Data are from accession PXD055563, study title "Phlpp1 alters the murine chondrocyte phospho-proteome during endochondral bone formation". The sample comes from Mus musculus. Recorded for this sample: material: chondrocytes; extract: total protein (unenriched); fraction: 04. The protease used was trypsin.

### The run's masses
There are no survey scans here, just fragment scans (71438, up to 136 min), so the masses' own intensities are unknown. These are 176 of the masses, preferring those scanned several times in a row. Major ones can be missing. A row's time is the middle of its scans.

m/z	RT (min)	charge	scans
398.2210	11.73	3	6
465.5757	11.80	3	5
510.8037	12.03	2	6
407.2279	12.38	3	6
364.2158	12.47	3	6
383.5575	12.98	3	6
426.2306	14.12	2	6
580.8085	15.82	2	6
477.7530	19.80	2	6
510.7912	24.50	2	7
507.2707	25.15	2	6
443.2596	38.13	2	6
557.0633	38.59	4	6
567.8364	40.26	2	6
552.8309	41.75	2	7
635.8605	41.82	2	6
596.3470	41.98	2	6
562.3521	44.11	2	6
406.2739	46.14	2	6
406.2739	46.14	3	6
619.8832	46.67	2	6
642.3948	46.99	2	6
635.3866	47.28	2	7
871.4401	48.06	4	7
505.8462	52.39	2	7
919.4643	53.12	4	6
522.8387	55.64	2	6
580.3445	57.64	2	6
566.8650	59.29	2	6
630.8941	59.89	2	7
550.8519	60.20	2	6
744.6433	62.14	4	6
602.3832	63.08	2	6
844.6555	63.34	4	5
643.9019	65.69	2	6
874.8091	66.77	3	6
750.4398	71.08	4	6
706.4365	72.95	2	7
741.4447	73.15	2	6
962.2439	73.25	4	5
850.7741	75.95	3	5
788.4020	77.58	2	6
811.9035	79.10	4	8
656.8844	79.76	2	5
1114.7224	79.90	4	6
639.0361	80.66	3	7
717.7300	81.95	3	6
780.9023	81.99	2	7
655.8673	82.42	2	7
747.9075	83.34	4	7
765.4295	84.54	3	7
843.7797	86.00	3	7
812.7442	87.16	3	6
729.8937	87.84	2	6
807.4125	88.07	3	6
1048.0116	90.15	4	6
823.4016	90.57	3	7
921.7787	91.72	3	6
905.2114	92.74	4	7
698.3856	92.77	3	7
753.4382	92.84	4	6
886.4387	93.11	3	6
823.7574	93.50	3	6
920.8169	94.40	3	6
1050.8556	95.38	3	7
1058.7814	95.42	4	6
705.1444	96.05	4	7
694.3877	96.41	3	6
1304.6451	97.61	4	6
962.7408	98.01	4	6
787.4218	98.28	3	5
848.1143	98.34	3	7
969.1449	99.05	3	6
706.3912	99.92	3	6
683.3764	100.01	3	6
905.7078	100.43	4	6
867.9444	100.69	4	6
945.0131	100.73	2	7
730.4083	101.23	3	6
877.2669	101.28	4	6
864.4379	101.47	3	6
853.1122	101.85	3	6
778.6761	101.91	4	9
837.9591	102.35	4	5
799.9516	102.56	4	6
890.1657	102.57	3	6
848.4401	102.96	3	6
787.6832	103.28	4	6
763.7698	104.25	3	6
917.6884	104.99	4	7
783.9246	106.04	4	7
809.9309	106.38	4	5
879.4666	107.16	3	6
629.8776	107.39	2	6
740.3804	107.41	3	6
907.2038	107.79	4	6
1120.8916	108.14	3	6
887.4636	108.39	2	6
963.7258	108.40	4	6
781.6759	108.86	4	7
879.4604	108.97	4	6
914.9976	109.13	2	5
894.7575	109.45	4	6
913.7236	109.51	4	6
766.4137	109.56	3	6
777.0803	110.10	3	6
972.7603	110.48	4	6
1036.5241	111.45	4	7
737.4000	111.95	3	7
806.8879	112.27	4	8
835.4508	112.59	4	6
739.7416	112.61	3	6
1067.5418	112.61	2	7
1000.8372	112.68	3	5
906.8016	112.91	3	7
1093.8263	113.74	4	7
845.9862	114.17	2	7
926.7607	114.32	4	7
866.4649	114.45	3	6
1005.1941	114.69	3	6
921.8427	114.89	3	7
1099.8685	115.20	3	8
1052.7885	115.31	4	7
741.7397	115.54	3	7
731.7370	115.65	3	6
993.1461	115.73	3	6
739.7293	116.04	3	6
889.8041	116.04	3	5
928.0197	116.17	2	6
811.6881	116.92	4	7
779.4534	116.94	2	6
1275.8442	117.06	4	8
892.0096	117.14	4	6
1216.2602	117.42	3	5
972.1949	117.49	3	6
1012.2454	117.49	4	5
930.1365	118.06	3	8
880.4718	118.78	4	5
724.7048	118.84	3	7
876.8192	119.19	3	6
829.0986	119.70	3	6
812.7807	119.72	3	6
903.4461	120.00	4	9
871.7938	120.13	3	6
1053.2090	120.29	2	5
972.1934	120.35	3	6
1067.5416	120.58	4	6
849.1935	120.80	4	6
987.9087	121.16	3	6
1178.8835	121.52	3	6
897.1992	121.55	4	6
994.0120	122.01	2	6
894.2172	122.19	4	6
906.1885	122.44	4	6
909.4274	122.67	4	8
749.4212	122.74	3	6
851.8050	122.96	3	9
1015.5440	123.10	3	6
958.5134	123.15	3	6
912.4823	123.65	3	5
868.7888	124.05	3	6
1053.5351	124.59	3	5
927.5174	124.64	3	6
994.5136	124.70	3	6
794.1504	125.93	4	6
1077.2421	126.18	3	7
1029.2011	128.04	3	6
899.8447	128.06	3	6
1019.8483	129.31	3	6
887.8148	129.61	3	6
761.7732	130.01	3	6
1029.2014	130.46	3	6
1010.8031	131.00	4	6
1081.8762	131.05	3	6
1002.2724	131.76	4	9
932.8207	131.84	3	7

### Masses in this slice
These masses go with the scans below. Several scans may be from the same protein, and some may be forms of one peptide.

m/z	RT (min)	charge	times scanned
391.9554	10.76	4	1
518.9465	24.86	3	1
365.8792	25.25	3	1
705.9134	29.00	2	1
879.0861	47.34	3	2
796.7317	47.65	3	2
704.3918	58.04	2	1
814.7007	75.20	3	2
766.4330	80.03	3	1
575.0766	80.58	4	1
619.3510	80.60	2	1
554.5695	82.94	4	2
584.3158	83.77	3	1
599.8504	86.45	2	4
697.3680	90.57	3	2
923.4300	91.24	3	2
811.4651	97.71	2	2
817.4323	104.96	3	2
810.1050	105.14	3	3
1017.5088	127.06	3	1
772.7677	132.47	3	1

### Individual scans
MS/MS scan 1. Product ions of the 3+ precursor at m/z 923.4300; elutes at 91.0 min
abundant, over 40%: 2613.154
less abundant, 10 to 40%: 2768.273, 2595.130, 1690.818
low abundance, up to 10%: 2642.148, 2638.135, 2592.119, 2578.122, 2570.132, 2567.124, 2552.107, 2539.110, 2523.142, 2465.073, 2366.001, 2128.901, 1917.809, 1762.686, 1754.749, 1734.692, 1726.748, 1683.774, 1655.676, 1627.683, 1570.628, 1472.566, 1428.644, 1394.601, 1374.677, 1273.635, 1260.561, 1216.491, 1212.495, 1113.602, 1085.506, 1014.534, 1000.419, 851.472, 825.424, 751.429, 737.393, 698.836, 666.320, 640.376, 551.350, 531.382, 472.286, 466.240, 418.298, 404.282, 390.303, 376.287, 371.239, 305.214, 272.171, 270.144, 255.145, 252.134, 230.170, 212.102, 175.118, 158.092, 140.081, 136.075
Likeliest peptide: [+304.2071]-VFC[+57.0215]NMETGETC[+57.0215]VYPNPATVPR, carrying a sodium ion in place of a proton (+21.982 Da) at an undetermined site (0.90)
Source protein: Collagen alpha-1(II) chain (Col2a1, P28481)
Assignments: {"imm(Y)": 136.075, "y1-NH3": 158.092, "y1": 175.118, "internal-PAT-H2O": 252.134, "y2-NH3": 255.145, "internal-PAT": 270.144, "y2": 272.171, "whole tag": 305.214, "y3": 371.239, "a1": 376.287, "b1": 404.282, "y4": 472.286, "b2": 551.350, "y6": 640.376, "y7-NH3": 737.393, "b4": 825.424, "y8": 851.472, "y9": 1014.534, "b6": 1085.506, "y10": 1113.602, "y11": 1273.635, "y12": 1374.677, "b9": 1394.601, "a11": 1627.683, "b11": 1655.676, "y15": 1683.774, "a12": 1726.748, "b12": 1754.749, "b13": 1917.809, "b15": 2128.901, "precursor": 2768.273}

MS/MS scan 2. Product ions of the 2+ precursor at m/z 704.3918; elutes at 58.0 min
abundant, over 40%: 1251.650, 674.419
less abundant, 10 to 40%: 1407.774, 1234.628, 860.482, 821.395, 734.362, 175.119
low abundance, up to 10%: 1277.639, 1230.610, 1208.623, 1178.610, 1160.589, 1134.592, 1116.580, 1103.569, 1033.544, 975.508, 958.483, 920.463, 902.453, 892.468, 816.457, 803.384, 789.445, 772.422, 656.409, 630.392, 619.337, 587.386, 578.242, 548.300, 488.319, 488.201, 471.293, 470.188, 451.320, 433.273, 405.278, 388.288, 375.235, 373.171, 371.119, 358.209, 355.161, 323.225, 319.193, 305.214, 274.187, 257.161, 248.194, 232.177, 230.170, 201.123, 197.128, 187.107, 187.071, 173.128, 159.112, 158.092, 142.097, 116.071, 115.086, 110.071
Likeliest peptide: [+304.2071]-QDADSVITVR (0.99)
Source protein: Golgi resident protein GCP60 (Acbd3, Q8BMP6)
Assignments: {"y1-NH3": 158.092, "internal-SV-CO": 159.112, "internal-TV-CO": 173.128, "y1": 175.119, "internal-DA": 187.071, "internal-SV": 187.107, "internal-TV": 201.123, "y2-NH3": 257.161, "y2": 274.187, "whole tag": 305.214, "y3-NH3": 358.209, "internal-ADSV": 373.171, "y3": 375.235, "a1": 405.278, "b1": 433.273, "y4-NH3": 471.293, "y4": 488.319, "b2": 548.300, "y5": 587.386, "b3": 619.337, "y6-H2O": 656.409, "y6": 674.419, "b4": 734.362, "y7-NH3": 772.422, "y7": 789.445, "b5-H2O": 803.384, "b5": 821.395, "y8": 860.482, "a6": 892.468, "b6-H2O": 902.453, "b6": 920.463, "y9-NH3": 958.483, "y9": 975.508, "b7": 1033.544, "b8-H2O": 1116.580, "b8": 1134.592, "precursor": 1407.774}

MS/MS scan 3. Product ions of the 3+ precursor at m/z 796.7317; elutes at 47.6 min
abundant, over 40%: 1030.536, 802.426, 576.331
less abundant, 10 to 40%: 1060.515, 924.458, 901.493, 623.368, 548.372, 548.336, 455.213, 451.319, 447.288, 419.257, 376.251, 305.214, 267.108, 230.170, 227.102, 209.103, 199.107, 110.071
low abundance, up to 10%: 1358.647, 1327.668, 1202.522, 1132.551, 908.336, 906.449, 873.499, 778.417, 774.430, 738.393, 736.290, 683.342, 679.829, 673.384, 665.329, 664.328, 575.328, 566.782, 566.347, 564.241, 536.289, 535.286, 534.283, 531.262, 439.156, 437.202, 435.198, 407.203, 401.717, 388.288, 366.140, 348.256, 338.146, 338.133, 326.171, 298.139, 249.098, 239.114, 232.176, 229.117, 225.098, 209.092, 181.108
Likeliest peptide: [+304.2071]-AAEPEVEPEAHEGDGDK[+304.2071] (0.99)
Source protein: Hepatoma-derived growth factor (Hdgf, P51859)
Assignments: {"imm(H)": 110.071, "internal-AH-CO": 181.108, "internal-EP-CO": 199.107, "internal-EP-H2O": 209.092, "internal-AH": 209.103, "internal-EP": 227.102, "internal-EV": 229.117, "internal-HE-CO": 239.114, "internal-HE-H2O": 249.098, "internal-HE": 267.108, "internal-AEP": 298.139, "whole tag": 305.214, "internal-PEV": 326.171, "internal-EAH": 338.146, "a1": 348.256, "b1": 376.251, "internal-PEAH": 435.198, "internal-HEGD": 439.156, "b2": 447.288, "y1": 451.319, "internal-EPEV": 455.213, "y7++": 531.262, "a3": 548.336, "internal-PEAHE": 564.241, "y2": 566.347, "y8++": 566.782, "b3": 576.331, "y3": 623.368, "b4": 673.384, "y10++": 679.829, "y4": 738.393, "a5": 774.430, "b5": 802.426, "a6": 873.499, "b6": 901.493, "y6-H2O": 906.449, "y6": 924.458, "b7": 1030.536, "y8": 1132.551, "b10": 1327.668, "y10": 1358.647}

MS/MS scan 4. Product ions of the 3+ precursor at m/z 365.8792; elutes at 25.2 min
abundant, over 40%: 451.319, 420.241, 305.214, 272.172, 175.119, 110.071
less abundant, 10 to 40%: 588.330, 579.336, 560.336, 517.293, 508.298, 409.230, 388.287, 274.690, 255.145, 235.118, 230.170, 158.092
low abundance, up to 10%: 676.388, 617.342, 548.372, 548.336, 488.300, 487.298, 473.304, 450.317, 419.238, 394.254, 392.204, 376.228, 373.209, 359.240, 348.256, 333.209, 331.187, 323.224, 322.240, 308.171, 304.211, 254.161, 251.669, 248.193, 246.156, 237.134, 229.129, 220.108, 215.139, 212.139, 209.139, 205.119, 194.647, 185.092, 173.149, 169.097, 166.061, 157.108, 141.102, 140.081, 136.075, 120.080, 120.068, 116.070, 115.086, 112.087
Likeliest peptide: [+304.2071]-DPAVHPR (0.99)
Source protein: Nucleoporin NUP188 (Nup188, Q6ZQH8)
Assignments: {"imm(H)": 110.071, "imm(R-NH3)": 112.087, "internal-PA-CO": 141.102, "y1-H2O": 157.108, "y1-NH3": 158.092, "internal-PA": 169.097, "y1": 175.119, "y3++": 205.119, "internal-VH-CO": 209.139, "internal-HP": 235.118, "internal-VH": 237.134, "y2-H2O": 254.161, "y2-NH3": 255.145, "y2": 272.172, "whole tag": 305.214, "internal-AVH": 308.171, "y3-NH3": 392.204, "y3": 409.230, "b1": 420.241, "y4": 508.298, "b2": 517.293, "a3": 560.336, "y5": 579.336, "b3": 588.330, "y6": 676.388}

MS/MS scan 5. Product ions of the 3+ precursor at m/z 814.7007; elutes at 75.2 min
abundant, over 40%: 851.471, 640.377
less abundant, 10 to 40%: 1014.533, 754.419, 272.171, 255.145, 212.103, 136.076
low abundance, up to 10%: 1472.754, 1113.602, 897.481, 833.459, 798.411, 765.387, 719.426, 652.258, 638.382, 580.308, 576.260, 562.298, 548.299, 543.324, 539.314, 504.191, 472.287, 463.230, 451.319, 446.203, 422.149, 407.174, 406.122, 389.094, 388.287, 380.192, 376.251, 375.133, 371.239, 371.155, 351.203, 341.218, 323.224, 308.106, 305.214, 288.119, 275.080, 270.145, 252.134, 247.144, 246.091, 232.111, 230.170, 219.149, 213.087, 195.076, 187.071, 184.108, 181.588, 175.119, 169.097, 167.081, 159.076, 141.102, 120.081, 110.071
Relative to scan 1, this peptide measures about 326.19 Da lighter. Shared peaks include that scan's y1, y2, y3, y4, y6, y8, y9 and y10.
Likeliest peptide: VFC[+57.0215]NMETGETC[+57.0215]VYPNPATVPR (0.99)
Source protein: Collagen alpha-1(II) chain (Col2a1, P28481)
Assignments: {"imm(F)": 120.081, "imm(Y)": 136.076, "internal-PA-CO": 141.102, "internal-TG": 159.076, "internal-PA": 169.097, "y1": 175.119, "internal-PN-CO": 184.108, "internal-GE": 187.071, "internal-PN": 212.103, "a2": 219.149, "internal-NM": 246.091, "b2": 247.144, "internal-PAT-H2O": 252.134, "y2-NH3": 255.145, "internal-PAT": 270.145, "y2": 272.171, "internal-C[+57.0215]N": 275.080, "internal-ETG": 288.119, "internal-FC[+57.0215]": 308.106, "y3": 371.239, "internal-NME": 375.133, "internal-PNPA": 380.192, "internal-C[+57.0215]NM": 406.122, "b3": 407.174, "internal-FC[+57.0215]N": 422.149, "y4": 472.287, "b4-NH3": 504.191, "y5": 543.324, "y10-H2O++": 548.299, "internal-PNPATV": 580.308, "y6": 640.377, "b5": 652.258, "y7": 754.419, "y8-H2O": 833.459, "y8": 851.471, "y9": 1014.533, "y10": 1113.602}

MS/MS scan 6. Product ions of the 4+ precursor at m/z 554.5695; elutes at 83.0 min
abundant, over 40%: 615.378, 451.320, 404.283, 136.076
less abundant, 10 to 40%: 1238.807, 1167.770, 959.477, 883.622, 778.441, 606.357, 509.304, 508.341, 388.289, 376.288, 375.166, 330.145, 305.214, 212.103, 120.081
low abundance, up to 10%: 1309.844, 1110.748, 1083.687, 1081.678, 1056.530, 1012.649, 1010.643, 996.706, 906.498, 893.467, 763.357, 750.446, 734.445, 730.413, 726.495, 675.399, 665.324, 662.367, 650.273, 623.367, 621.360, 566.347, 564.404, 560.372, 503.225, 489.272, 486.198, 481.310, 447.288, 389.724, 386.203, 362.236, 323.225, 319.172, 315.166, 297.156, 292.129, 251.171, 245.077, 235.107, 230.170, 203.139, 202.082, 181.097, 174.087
Likeliest peptide: NSIAYLDEAAGNLK[+304.2071]K[+304.2071] (0.99)
Source protein: Collagen alpha-1(II) chain (Col2a1, P28481)
Assignments: {"imm(Y)": 136.076, "a2": 174.087, "b2": 202.082, "b3-H2O": 297.156, "whole tag": 305.214, "b3": 315.166, "b4": 386.203, "y1": 451.320, "y2": 883.622, "y3": 996.706, "y4": 1110.748, "y5": 1167.770, "y6": 1238.807, "y7": 1309.844}

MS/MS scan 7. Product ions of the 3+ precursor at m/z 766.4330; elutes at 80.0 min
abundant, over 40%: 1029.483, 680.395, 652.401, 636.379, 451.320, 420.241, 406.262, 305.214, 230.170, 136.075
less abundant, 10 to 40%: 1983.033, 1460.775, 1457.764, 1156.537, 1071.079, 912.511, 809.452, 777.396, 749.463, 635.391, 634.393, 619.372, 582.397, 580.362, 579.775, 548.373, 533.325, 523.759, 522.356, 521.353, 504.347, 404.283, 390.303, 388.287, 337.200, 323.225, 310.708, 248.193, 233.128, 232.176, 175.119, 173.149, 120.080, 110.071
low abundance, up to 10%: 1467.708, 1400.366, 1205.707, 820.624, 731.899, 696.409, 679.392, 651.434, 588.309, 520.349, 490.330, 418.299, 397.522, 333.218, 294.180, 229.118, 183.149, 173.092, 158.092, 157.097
Likeliest peptide: [+304.2071]-DLFPYEESK[+304.2071]EK[+304.2071] (0.99)
Source protein: Hepatoma-derived growth factor (Hdgf, P51859)
Assignments: {"imm(F)": 120.080, "imm(Y)": 136.075, "whole tag": 305.214, "b1": 420.241, "y1": 451.320, "b2": 533.325, "y2": 580.362, "a3": 652.401, "y6++": 679.392, "b3": 680.395, "y8++": 809.452}

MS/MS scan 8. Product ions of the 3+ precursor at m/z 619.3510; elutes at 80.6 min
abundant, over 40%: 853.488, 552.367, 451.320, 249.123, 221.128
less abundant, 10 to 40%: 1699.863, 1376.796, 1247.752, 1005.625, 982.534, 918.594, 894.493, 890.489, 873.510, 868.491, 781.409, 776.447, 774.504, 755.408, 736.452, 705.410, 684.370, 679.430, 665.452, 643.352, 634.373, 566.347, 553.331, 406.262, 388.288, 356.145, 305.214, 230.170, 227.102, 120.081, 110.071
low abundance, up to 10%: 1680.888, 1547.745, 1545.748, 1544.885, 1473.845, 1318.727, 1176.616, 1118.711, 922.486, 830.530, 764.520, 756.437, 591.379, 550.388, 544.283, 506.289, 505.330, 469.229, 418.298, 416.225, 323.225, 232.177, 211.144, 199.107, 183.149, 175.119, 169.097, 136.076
Likeliest peptide: [+304.2071]-TFMALNHGLDK[+304.2071] with an M+1 precursor (0.99)
Source protein: Stromal interaction molecule 1 (Stim1, P70302)
Assignments: {"imm(H)": 110.071, "imm(F)": 120.081, "whole tag": 305.214, "b1": 406.262, "y1": 451.320, "b2": 553.331, "y2": 566.347, "y9-NH3++": 643.352, "y3": 679.430, "b3": 684.370, "y4": 736.452, "b4": 755.408, "b5": 868.491, "y5": 873.510, "b6": 982.534, "b8": 1176.616}

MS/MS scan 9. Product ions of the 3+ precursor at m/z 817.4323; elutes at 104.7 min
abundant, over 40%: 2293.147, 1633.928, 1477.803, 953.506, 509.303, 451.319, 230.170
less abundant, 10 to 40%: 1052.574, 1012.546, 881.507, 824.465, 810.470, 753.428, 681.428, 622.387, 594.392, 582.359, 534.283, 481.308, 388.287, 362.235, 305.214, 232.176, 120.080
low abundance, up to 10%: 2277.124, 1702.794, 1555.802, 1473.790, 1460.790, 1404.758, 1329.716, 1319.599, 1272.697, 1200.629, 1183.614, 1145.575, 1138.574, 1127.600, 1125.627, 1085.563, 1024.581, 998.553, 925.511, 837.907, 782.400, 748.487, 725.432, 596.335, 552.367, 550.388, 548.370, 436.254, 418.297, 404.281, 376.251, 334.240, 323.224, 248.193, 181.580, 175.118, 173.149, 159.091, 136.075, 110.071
Likeliest peptide: [+304.2071]-GFSEGLWEIENNPTVK[+304.2071] plus a sodium ion in place of a proton (+21.982 Da), site not determined (0.90)
Source protein: Hepatoma-derived growth factor (Hdgf, P51859)
Assignments: {"imm(F)": 120.080, "imm(W)": 159.091, "whole tag": 305.214, "a1": 334.240, "b1": 362.235, "y1": 451.319, "a2": 481.308, "b2": 509.303, "y2": 550.388, "b3": 596.335, "y4": 748.487, "b5": 782.400, "y7": 1127.600, "y10": 1555.802, "b12": 1702.794}

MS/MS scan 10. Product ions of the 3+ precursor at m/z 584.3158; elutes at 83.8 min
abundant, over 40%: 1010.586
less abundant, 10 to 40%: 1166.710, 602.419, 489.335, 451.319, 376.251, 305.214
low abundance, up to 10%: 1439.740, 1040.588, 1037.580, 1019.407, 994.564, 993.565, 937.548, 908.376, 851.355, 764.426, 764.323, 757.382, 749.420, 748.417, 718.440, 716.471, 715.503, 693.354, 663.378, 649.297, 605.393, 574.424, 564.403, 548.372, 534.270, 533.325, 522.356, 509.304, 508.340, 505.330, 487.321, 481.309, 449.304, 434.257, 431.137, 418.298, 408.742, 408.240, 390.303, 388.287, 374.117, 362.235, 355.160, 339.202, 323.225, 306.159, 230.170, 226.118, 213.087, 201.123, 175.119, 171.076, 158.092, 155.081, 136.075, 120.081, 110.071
Likeliest peptide: [+304.2071]-ALLIQGSN[+0.9840]DVEMR (0.99)
Source protein: Collagen alpha-1(II) chain (Col2a1, P28481)
Assignments: {"y1-NH3": 158.092, "y1": 175.119, "whole tag": 305.214, "y2": 306.159, "b1": 376.251, "b2": 489.335, "y4": 534.270, "a3": 574.424, "b3": 602.419, "y5": 649.297, "b4": 715.503, "y6": 764.323, "y7": 851.355, "y8": 908.376, "y9-NH3": 1019.407}

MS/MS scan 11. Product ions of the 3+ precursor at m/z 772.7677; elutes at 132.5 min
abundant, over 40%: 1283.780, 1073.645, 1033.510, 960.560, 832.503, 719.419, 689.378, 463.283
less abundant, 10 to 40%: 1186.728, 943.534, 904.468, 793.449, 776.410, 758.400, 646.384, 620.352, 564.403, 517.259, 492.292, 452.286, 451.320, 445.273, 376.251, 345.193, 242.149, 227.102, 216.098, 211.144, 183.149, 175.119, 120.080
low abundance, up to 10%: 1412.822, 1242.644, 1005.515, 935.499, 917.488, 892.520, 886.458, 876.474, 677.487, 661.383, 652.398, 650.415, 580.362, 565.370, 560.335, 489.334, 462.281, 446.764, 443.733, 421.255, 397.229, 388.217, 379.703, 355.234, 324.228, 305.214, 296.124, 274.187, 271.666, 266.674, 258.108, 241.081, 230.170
Likeliest peptide: [+304.2071]-ASPESQEPLIQLVQAFVR (0.99)
Source protein: Nucleoporin NUP188 (Nup188, Q6ZQH8)
Assignments: {"imm(F)": 120.080, "y1": 175.119, "internal-PL-CO": 183.149, "internal-PL": 211.144, "internal-SQ": 216.098, "internal-PE": 227.102, "internal-IQ": 242.149, "internal-QE": 258.108, "y2": 274.187, "whole tag": 305.214, "internal-PLI": 324.228, "internal-LIQ": 355.234, "b1": 376.251, "y3": 421.255, "b2-H2O": 445.273, "internal-PLIQ": 452.286, "b2": 463.283, "y4": 492.292, "b3": 560.335, "internal-PLIQL": 565.370, "y5": 620.352, "a4": 661.383, "b4": 689.378, "y6": 719.419, "b5-H2O": 758.400, "b5": 776.410, "y7": 832.503, "a6": 876.474, "b6-H2O": 886.458, "b6": 904.468, "y8-NH3": 943.534, "y8": 960.560, "a7": 1005.515, "b7": 1033.510, "y9": 1073.645, "y10": 1186.728, "y11": 1283.780, "y12": 1412.822}

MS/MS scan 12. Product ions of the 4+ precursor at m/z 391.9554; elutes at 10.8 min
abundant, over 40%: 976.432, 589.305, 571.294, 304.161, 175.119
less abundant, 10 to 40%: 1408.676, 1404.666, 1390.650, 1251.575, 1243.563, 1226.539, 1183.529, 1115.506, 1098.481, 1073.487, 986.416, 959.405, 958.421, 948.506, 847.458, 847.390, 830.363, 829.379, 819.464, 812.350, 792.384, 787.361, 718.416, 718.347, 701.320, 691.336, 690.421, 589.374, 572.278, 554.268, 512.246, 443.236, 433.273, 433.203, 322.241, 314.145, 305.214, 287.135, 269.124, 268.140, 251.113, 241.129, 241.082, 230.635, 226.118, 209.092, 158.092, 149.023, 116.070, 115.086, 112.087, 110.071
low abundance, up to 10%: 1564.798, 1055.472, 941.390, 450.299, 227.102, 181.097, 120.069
Likeliest peptide: [+304.2071]-QREEEERER (0.99)
Source protein: Golgi resident protein GCP60 (Acbd3, Q8BMP6)
Assignments: {"imm(R-NH3)": 112.087, "y1-NH3": 158.092, "y1": 175.119, "y3++": 230.635, "y2-NH3": 287.135, "y2": 304.161, "whole tag": 305.214, "b1": 433.273, "y3-NH3": 443.236, "y4-H2O": 571.294, "y4-NH3": 572.278, "y4": 589.305, "b2": 589.374, "a3": 690.421, "y5-NH3": 701.320, "y5": 718.347, "b3": 718.416, "a4": 819.464, "y6-H2O": 829.379, "y6-NH3": 830.363, "y6": 847.390, "b4": 847.458, "y7-H2O": 958.421, "y7-NH3": 959.405, "y7": 976.432, "y8-NH3": 1115.506, "precursor": 1564.798}

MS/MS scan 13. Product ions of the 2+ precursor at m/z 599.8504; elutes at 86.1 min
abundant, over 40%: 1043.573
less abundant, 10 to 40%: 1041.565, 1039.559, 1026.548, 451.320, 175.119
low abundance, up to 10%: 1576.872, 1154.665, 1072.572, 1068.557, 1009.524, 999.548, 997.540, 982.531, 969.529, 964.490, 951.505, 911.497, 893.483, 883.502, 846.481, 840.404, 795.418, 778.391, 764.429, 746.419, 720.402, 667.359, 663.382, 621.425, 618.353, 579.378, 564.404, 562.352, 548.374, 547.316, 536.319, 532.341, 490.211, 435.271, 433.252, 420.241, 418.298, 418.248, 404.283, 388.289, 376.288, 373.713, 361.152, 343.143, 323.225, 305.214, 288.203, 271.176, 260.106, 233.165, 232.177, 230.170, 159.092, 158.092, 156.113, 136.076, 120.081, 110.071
Likeliest peptide: [+304.2071]-VQMTFLR (0.99)
Source protein: Collagen alpha-1(II) chain (Col2a1, P28481) (or a close relative)
Assignments: {"imm(F)": 120.081, "y1-NH3": 158.092, "y1": 175.119, "y2-NH3": 271.176, "y2": 288.203, "whole tag": 305.214, "internal-QMT-H2O": 343.143, "internal-QMT": 361.152, "a1": 376.288, "b1": 404.283, "y3-NH3": 418.248, "y3": 435.271, "b2": 532.341, "y4": 536.319, "b3": 663.382, "y5": 667.359, "b4-H2O": 746.419, "b4": 764.429, "y6-NH3": 778.391, "y6": 795.418, "a5": 883.502, "b5-H2O": 893.483, "b5": 911.497}

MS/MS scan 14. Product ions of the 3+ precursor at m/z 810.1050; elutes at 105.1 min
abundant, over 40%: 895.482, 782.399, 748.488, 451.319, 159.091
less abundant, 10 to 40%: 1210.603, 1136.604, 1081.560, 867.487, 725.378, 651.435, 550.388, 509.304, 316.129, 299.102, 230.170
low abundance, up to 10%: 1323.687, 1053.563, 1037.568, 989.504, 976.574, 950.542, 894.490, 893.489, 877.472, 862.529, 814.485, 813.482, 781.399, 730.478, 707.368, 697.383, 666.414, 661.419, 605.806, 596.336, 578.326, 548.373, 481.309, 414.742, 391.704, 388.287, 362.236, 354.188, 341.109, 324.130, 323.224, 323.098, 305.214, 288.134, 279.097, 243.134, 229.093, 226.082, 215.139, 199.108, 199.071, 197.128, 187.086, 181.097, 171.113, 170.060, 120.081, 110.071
Relative to scan 9, the neutral mass is about 21.98 Da lighter. The peaks in common include that scan's b1, b2, b3, b5, y1, y2 and y4.
Likeliest peptide: [+304.2071]-GFSEGLWEIENNPTVK[+304.2071] (0.99)
Source protein: Hepatoma-derived growth factor (Hdgf, P51859)
Assignments: {"imm(F)": 120.081, "imm(W)": 159.091, "internal-GL": 171.113, "internal-PT-H2O": 181.097, "internal-PT": 199.108, "internal-EI-CO": 215.139, "internal-NN": 229.093, "internal-EI": 243.134, "internal-WE-CO": 288.134, "whole tag": 305.214, "internal-WE": 316.129, "b1": 362.236, "y1": 451.319, "a2": 481.309, "b2": 509.304, "y2": 550.388, "b3-H2O": 578.326, "b3": 596.336, "y3": 651.435, "a4": 697.383, "b4-H2O": 707.368, "b4": 725.378, "y4-H2O": 730.478, "y4": 748.488, "b5": 782.399, "y5": 862.529, "a6": 867.487, "b6-H2O": 877.472, "b6": 895.482, "y6": 976.574, "a7": 1053.563, "b7": 1081.560, "b8": 1210.603, "b9": 1323.687}

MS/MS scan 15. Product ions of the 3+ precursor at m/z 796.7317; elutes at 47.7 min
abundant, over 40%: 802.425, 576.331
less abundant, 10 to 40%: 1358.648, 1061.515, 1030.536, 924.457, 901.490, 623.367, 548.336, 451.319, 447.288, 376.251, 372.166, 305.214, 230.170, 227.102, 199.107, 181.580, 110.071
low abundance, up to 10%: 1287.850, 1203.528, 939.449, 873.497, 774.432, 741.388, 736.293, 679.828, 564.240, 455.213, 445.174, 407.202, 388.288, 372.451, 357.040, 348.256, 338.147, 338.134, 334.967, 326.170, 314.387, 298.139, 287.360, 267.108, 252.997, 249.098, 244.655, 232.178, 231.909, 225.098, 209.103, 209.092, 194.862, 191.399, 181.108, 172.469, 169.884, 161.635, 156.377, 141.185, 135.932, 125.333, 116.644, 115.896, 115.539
The same precursor as scan 3 and at about the same time. The peaks in common include that scan's b5, b6, b7, y1, y3, y6, y10 and y10++.
Likeliest peptide: [+304.2071]-AAEPEVEPEAHEGDGDK[+304.2071] (0.99)
Source protein: Hepatoma-derived growth factor (Hdgf, P51859)
Assignments: {"imm(H)": 110.071, "internal-AH-CO": 181.108, "internal-EP-CO": 199.107, "internal-EP-H2O": 209.092, "internal-AH": 209.103, "internal-EP": 227.102, "internal-HE-H2O": 249.098, "internal-HE": 267.108, "internal-AEP": 298.139, "whole tag": 305.214, "internal-PEV": 326.170, "internal-EAH": 338.147, "a1": 348.256, "b1": 376.251, "b2": 447.288, "y1": 451.319, "internal-EPEV": 455.213, "a3": 548.336, "internal-PEAHE": 564.240, "b3": 576.331, "y3": 623.367, "y10++": 679.828, "a5": 774.432, "b5": 802.425, "a6": 873.497, "b6": 901.490, "y6": 924.457, "b7": 1030.536, "y7": 1061.515, "y10": 1358.648}

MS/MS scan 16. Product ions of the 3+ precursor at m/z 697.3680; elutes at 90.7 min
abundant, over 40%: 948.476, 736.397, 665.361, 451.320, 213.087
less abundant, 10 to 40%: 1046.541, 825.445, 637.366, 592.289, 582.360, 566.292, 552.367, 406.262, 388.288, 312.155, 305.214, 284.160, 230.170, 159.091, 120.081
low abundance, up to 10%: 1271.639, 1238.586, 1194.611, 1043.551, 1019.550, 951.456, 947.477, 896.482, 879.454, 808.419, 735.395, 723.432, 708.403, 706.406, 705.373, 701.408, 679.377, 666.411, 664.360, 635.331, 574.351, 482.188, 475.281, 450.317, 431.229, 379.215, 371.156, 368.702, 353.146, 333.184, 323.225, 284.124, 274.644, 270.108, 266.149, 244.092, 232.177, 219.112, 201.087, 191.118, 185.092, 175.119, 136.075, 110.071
Likeliest peptide: [+304.2071]-TC[+57.0215]VAPDVFAENMK[+304.2071] (0.99)
Source protein: Hydroxymethylglutaryl-coenzyme A synthase C-terminal domain-containing protein (Hmgcs1, Q3UJQ2)
Assignments: {"imm(F)": 120.081, "internal-PD-CO": 185.092, "internal-FA-CO": 191.118, "internal-AE": 201.087, "internal-PD": 213.087, "internal-FA": 219.112, "internal-EN": 244.092, "internal-APD": 284.124, "whole tag": 305.214, "internal-PDV": 312.155, "b1": 406.262, "y1": 451.320, "b2": 566.292, "y2": 582.360, "a3": 637.366, "b3": 665.361, "y3-NH3": 679.377, "a4": 708.403, "b4": 736.397, "y4-NH3": 808.419, "y4": 825.445, "y5-NH3": 879.454, "y5": 896.482, "b6": 948.476, "y6": 1043.551, "b8": 1194.611}

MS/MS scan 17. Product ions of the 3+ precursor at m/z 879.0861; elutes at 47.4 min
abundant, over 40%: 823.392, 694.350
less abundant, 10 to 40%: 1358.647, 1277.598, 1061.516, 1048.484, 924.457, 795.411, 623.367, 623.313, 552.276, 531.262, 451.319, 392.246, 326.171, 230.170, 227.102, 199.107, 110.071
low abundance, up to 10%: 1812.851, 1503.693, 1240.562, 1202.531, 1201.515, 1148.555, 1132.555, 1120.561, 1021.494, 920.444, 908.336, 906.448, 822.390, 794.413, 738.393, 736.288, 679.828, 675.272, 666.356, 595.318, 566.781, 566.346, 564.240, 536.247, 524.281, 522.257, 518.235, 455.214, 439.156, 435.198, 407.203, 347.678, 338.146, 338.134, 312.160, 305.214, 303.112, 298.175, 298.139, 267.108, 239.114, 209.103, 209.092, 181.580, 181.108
Relative to scan 3, the neutral mass is about 247.06 Da heavier. Recurring here: scan 3's y3, y4, y6, y7++, y8, y8++, y10 and y10++. Moved by the same mass: scan 3's b1 to 623.313 (b3 here), b2 to 694.350 (b4 here), b3 to 823.392 (b5 here), b4 to 920.444 (b6 here), b6 to 1148.555 (b8 here).
Likeliest peptide: [+304.2071]-SC[+57.0215]AAEPEVEPEAHEGDGDK[+304.2071] (0.99)
Source protein: Hepatoma-derived growth factor (Hdgf, P51859)
Assignments: {"imm(H)": 110.071, "internal-AH-CO": 181.108, "internal-EP-CO": 199.107, "internal-EP-H2O": 209.092, "internal-AH": 209.103, "internal-EP": 227.102, "internal-HE-CO": 239.114, "internal-HE": 267.108, "internal-AEP": 298.139, "internal-C[+57.0215]AA": 303.112, "whole tag": 305.214, "internal-PEV": 326.171, "internal-EAH": 338.146, "b1": 392.246, "internal-PEAH": 435.198, "internal-HEGD": 439.156, "y1": 451.319, "internal-EPEV": 455.214, "y7-H2O++": 522.257, "a2": 524.281, "y7++": 531.262, "b2": 552.276, "internal-PEAHE": 564.240, "y2": 566.346, "y8++": 566.781, "a3": 595.318, "b3": 623.313, "y3": 623.367, "a4": 666.356, "y10++": 679.828, "b4": 694.350, "y4": 738.393, "y5": 795.411, "b5": 823.392, "y6-H2O": 906.448, "b6": 920.444, "y6": 924.457, "y7": 1061.516, "a8": 1120.561, "y8": 1132.555, "b8": 1148.555, "b9": 1277.598, "y10": 1358.647, "b11": 1503.693, "y14": 1812.851}

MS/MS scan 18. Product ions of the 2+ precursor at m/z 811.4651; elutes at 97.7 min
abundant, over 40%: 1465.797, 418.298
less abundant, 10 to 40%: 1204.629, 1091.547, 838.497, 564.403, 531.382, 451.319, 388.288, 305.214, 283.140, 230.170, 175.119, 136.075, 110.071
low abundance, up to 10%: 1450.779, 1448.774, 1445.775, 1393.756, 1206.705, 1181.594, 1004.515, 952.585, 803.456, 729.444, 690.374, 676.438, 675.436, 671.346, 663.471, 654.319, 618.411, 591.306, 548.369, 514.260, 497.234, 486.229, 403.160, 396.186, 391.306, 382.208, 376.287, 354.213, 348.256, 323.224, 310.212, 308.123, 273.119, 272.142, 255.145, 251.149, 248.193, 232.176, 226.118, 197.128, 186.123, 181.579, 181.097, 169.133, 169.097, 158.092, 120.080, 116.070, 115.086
Likeliest peptide: [+304.2071]-LLSGYLPANVDR (0.99)
Source protein: TBC1 domain family member 22A (Tbc1d22a, Q8R5A6)
Assignments: {"imm(Y)": 136.075, "y1-NH3": 158.092, "y1": 175.119, "y2-NH3": 273.119, "internal-PAN": 283.140, "whole tag": 305.214, "internal-SGY": 308.123, "internal-PANV": 382.208, "b1": 418.298, "y4-NH3": 486.229, "internal-PANVD": 497.234, "b2": 531.382, "b3": 618.411, "y6-NH3": 654.319, "y6": 671.346, "b4": 675.436, "b5": 838.497, "y9": 1004.515, "y10": 1091.547, "y11": 1204.629}

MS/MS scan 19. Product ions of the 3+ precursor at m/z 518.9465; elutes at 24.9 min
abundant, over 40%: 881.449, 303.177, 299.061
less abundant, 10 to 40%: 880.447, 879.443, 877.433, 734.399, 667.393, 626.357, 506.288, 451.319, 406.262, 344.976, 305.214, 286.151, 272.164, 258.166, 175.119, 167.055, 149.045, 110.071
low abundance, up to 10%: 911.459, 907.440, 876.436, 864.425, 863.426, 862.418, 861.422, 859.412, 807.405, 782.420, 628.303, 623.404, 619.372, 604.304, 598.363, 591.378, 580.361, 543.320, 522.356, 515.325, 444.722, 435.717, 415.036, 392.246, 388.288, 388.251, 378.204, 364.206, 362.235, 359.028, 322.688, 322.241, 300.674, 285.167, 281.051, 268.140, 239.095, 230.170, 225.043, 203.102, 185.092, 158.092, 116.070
Likeliest peptide: [+304.2071]-THTEN[+0.9840]SEK[+304.2071] (0.99)
Source protein: Golgi resident protein GCP60 (Acbd3, Q8BMP6)
Assignments: {"imm(H)": 110.071, "b2++": 272.164, "whole tag": 305.214, "b3++": 322.688, "b4-H2O++": 378.204, "b1": 406.262, "b5-H2O++": 435.717, "b5++": 444.722, "y1": 451.319, "a2": 515.325, "b2": 543.320, "y2": 580.361, "b3-H2O": 626.357, "y3": 667.393, "y4": 782.420, "y5": 911.459}

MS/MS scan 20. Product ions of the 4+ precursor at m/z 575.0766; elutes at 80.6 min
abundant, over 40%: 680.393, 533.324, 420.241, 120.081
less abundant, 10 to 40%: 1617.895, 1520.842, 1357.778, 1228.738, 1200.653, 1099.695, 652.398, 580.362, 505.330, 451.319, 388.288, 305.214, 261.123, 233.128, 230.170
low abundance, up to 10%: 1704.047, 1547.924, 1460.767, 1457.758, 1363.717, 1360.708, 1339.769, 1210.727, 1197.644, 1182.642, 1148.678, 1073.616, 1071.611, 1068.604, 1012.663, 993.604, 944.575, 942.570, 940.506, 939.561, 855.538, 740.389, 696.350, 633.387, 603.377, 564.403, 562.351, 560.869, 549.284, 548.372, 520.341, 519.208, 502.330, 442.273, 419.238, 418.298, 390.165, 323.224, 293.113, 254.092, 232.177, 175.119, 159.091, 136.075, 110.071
The same neutral mass as scan 7, in a different charge state. Recurring here: scan 7's b1, b2, b3, y1 and y2.
Likeliest peptide: [+304.2071]-DLFPYEESK[+304.2071]EK[+304.2071] (0.99)
Source protein: Hepatoma-derived growth factor (Hdgf, P51859)
Assignments: {"imm(F)": 120.081, "imm(Y)": 136.075, "internal-PY-CO": 233.128, "internal-PY": 261.123, "internal-YE": 293.113, "whole tag": 305.214, "internal-PYE": 390.165, "b1": 420.241, "y1": 451.319, "internal-SK[+304.2071]-H2O": 502.330, "a2": 505.330, "internal-PYEE": 519.208, "internal-SK[+304.2071]": 520.341, "b2": 533.324, "y2-H2O": 562.351, "y2": 580.362, "a3": 652.398, "b3": 680.393, "b5": 940.506, "y3": 1012.663, "y4": 1099.695, "y5-H2O": 1210.727, "y5": 1228.738, "y6-H2O": 1339.769, "y6": 1357.778, "y7": 1520.842, "y8": 1617.895}

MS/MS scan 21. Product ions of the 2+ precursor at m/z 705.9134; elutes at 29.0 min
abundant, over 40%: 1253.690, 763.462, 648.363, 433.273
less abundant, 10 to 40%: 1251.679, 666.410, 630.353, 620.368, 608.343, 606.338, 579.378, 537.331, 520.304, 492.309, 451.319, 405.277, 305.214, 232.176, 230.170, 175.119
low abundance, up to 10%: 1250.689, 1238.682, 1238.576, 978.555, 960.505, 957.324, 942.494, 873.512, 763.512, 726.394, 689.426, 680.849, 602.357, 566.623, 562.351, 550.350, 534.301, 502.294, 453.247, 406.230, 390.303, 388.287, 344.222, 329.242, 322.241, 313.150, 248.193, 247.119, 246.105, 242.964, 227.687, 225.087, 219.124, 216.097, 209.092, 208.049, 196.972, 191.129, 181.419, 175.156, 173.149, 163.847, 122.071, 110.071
Likeliest peptide: [+304.2071]-QSQPSQK[+304.2071] (0.99)
Source protein: TBC1 domain family member 22A (Tbc1d22a, Q8R5A6)
Assignments: {"internal-SQ": 216.097, "whole tag": 305.214, "internal-SQP": 313.150, "a1": 405.277, "b1": 433.273, "y1": 451.319, "a2": 492.309, "b2-H2O": 502.294, "b2": 520.304, "y2-NH3": 562.351, "y2": 579.378, "a3": 620.368, "b3-H2O": 630.353, "b3": 648.363, "y3": 666.410, "y4": 763.462, "y5-H2O": 873.512, "b6-H2O": 942.494, "b6": 960.505, "y6": 978.555}

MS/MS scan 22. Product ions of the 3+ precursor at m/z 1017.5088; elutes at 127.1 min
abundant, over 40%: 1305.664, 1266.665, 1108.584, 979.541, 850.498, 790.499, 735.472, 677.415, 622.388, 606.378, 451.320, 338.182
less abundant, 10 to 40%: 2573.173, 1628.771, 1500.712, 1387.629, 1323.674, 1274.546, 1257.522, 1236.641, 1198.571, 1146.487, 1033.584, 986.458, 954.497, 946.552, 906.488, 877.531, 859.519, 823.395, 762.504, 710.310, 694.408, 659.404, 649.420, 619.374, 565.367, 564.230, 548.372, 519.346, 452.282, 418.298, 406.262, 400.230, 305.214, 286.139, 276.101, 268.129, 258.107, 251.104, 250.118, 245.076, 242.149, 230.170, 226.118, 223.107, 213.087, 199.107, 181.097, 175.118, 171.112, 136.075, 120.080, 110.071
Likeliest peptide: [+304.2071]-FLGLDEEQSVQLLQC[+57.0215]YLQEDYR (0.99)
Source protein: Nucleoporin NUP188 (Nup188, Q6ZQH8)
Assignments: {"imm(F)": 120.080, "imm(Y)": 136.075, "internal-LG": 171.112, "y1": 175.118, "internal-QL": 242.149, "internal-DE": 245.076, "internal-EQ": 258.107, "internal-GLD": 286.139, "whole tag": 305.214, "y2": 338.182, "b1": 452.282, "b2": 565.367, "b3": 622.388, "y5": 710.310, "b4": 735.472, "y6": 823.395, "b5": 850.498, "b6": 979.541, "y7": 986.458, "b7": 1108.584, "y8": 1146.487, "b8": 1236.641, "y9-NH3": 1257.522, "y9": 1274.546, "b9-H2O": 1305.664, "b9": 1323.674, "y10": 1387.629, "y11": 1500.712, "y12": 1628.771}

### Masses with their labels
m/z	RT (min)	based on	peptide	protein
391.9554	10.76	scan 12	[+304.2071]-QREEEERER	Acbd3
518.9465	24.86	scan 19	[+304.2071]-THTEN[+0.9840]SEK[+304.2071]	Acbd3
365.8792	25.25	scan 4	[+304.2071]-DPAVHPR	Nup188
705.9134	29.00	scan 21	[+304.2071]-QSQPSQK[+304.2071]	Tbc1d22a
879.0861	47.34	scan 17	[+304.2071]-SC[+57.0215]AAEPEVEPEAHEGDGDK[+304.2071]	Hdgf
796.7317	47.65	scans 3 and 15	[+304.2071]-AAEPEVEPEAHEGDGDK[+304.2071]	Hdgf
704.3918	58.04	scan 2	[+304.2071]-QDADSVITVR	Acbd3
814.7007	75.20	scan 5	VFC[+57.0215]NMETGETC[+57.0215]VYPNPATVPR	Col2a1
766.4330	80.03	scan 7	[+304.2071]-DLFPYEESK[+304.2071]EK[+304.2071]	Hdgf
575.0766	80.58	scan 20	[+304.2071]-DLFPYEESK[+304.2071]EK[+304.2071]	Hdgf
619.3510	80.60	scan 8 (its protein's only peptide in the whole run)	[+304.2071]-TFMALNHGLDK[+304.2071] with an M+1 precursor	Stim1 (rests on one peptide)
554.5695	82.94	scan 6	NSIAYLDEAAGNLK[+304.2071]K[+304.2071]	Col2a1
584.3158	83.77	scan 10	[+304.2071]-ALLIQGSN[+0.9840]DVEMR	Col2a1
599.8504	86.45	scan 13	[+304.2071]-VQMTFLR	Col2a1 (or a close relative)
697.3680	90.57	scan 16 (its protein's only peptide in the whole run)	[+304.2071]-TC[+57.0215]VAPDVFAENMK[+304.2071]	Hmgcs1 (rests on one peptide)
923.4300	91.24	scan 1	[+304.2071]-VFC[+57.0215]NMETGETC[+57.0215]VYPNPATVPR plus a sodium ion in place of a proton (+21.982 Da), site not determined	Col2a1
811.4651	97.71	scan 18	[+304.2071]-LLSGYLPANVDR	Tbc1d22a
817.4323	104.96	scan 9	[+304.2071]-GFSEGLWEIENNPTVK[+304.2071] plus a sodium ion in place of a proton (+21.982 Da), site not determined	Hdgf
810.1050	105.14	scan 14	[+304.2071]-GFSEGLWEIENNPTVK[+304.2071]	Hdgf
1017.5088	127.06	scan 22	[+304.2071]-FLGLDEEQSVQLLQC[+57.0215]YLQEDYR	Nup188
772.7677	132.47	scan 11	[+304.2071]-ASPESQEPLIQLVQAFVR	Nup188

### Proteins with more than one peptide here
- Scans 1, 5, 6, 10 and 13: 4 peptides of Collagen alpha-1(II) chain (Col2a1, P28481). These scans cover residues 1313-1333, 1373-1379 and 1395-1422 of its 1487 residues. 1 of the peptides could also come from a close relative.
- Scans 2, 12 and 19: 3 peptides of Golgi resident protein GCP60 (Acbd3, Q8BMP6). These scans cover residues 195-203, 337-344 and 386-395 of its 525 residues.
- Scans 3, 7, 9, 14, 15, 17 and 20: 4 peptides of Hepatoma-derived growth factor (Hdgf, P51859). These scans cover residues 62-72, 81-96 and 107-125 of its 237 residues.
- Scans 4, 11 and 22: 3 peptides of Nucleoporin NUP188 (Nup188, Q6ZQH8). These scans cover residues 81-102, 1682-1688 and 1738-1755 of its 1759 residues.
- Scans 18 and 21: 2 peptides of TBC1 domain family member 22A (Tbc1d22a, Q8R5A6). These scans cover residues 109-115 and 233-244 of its 516 residues.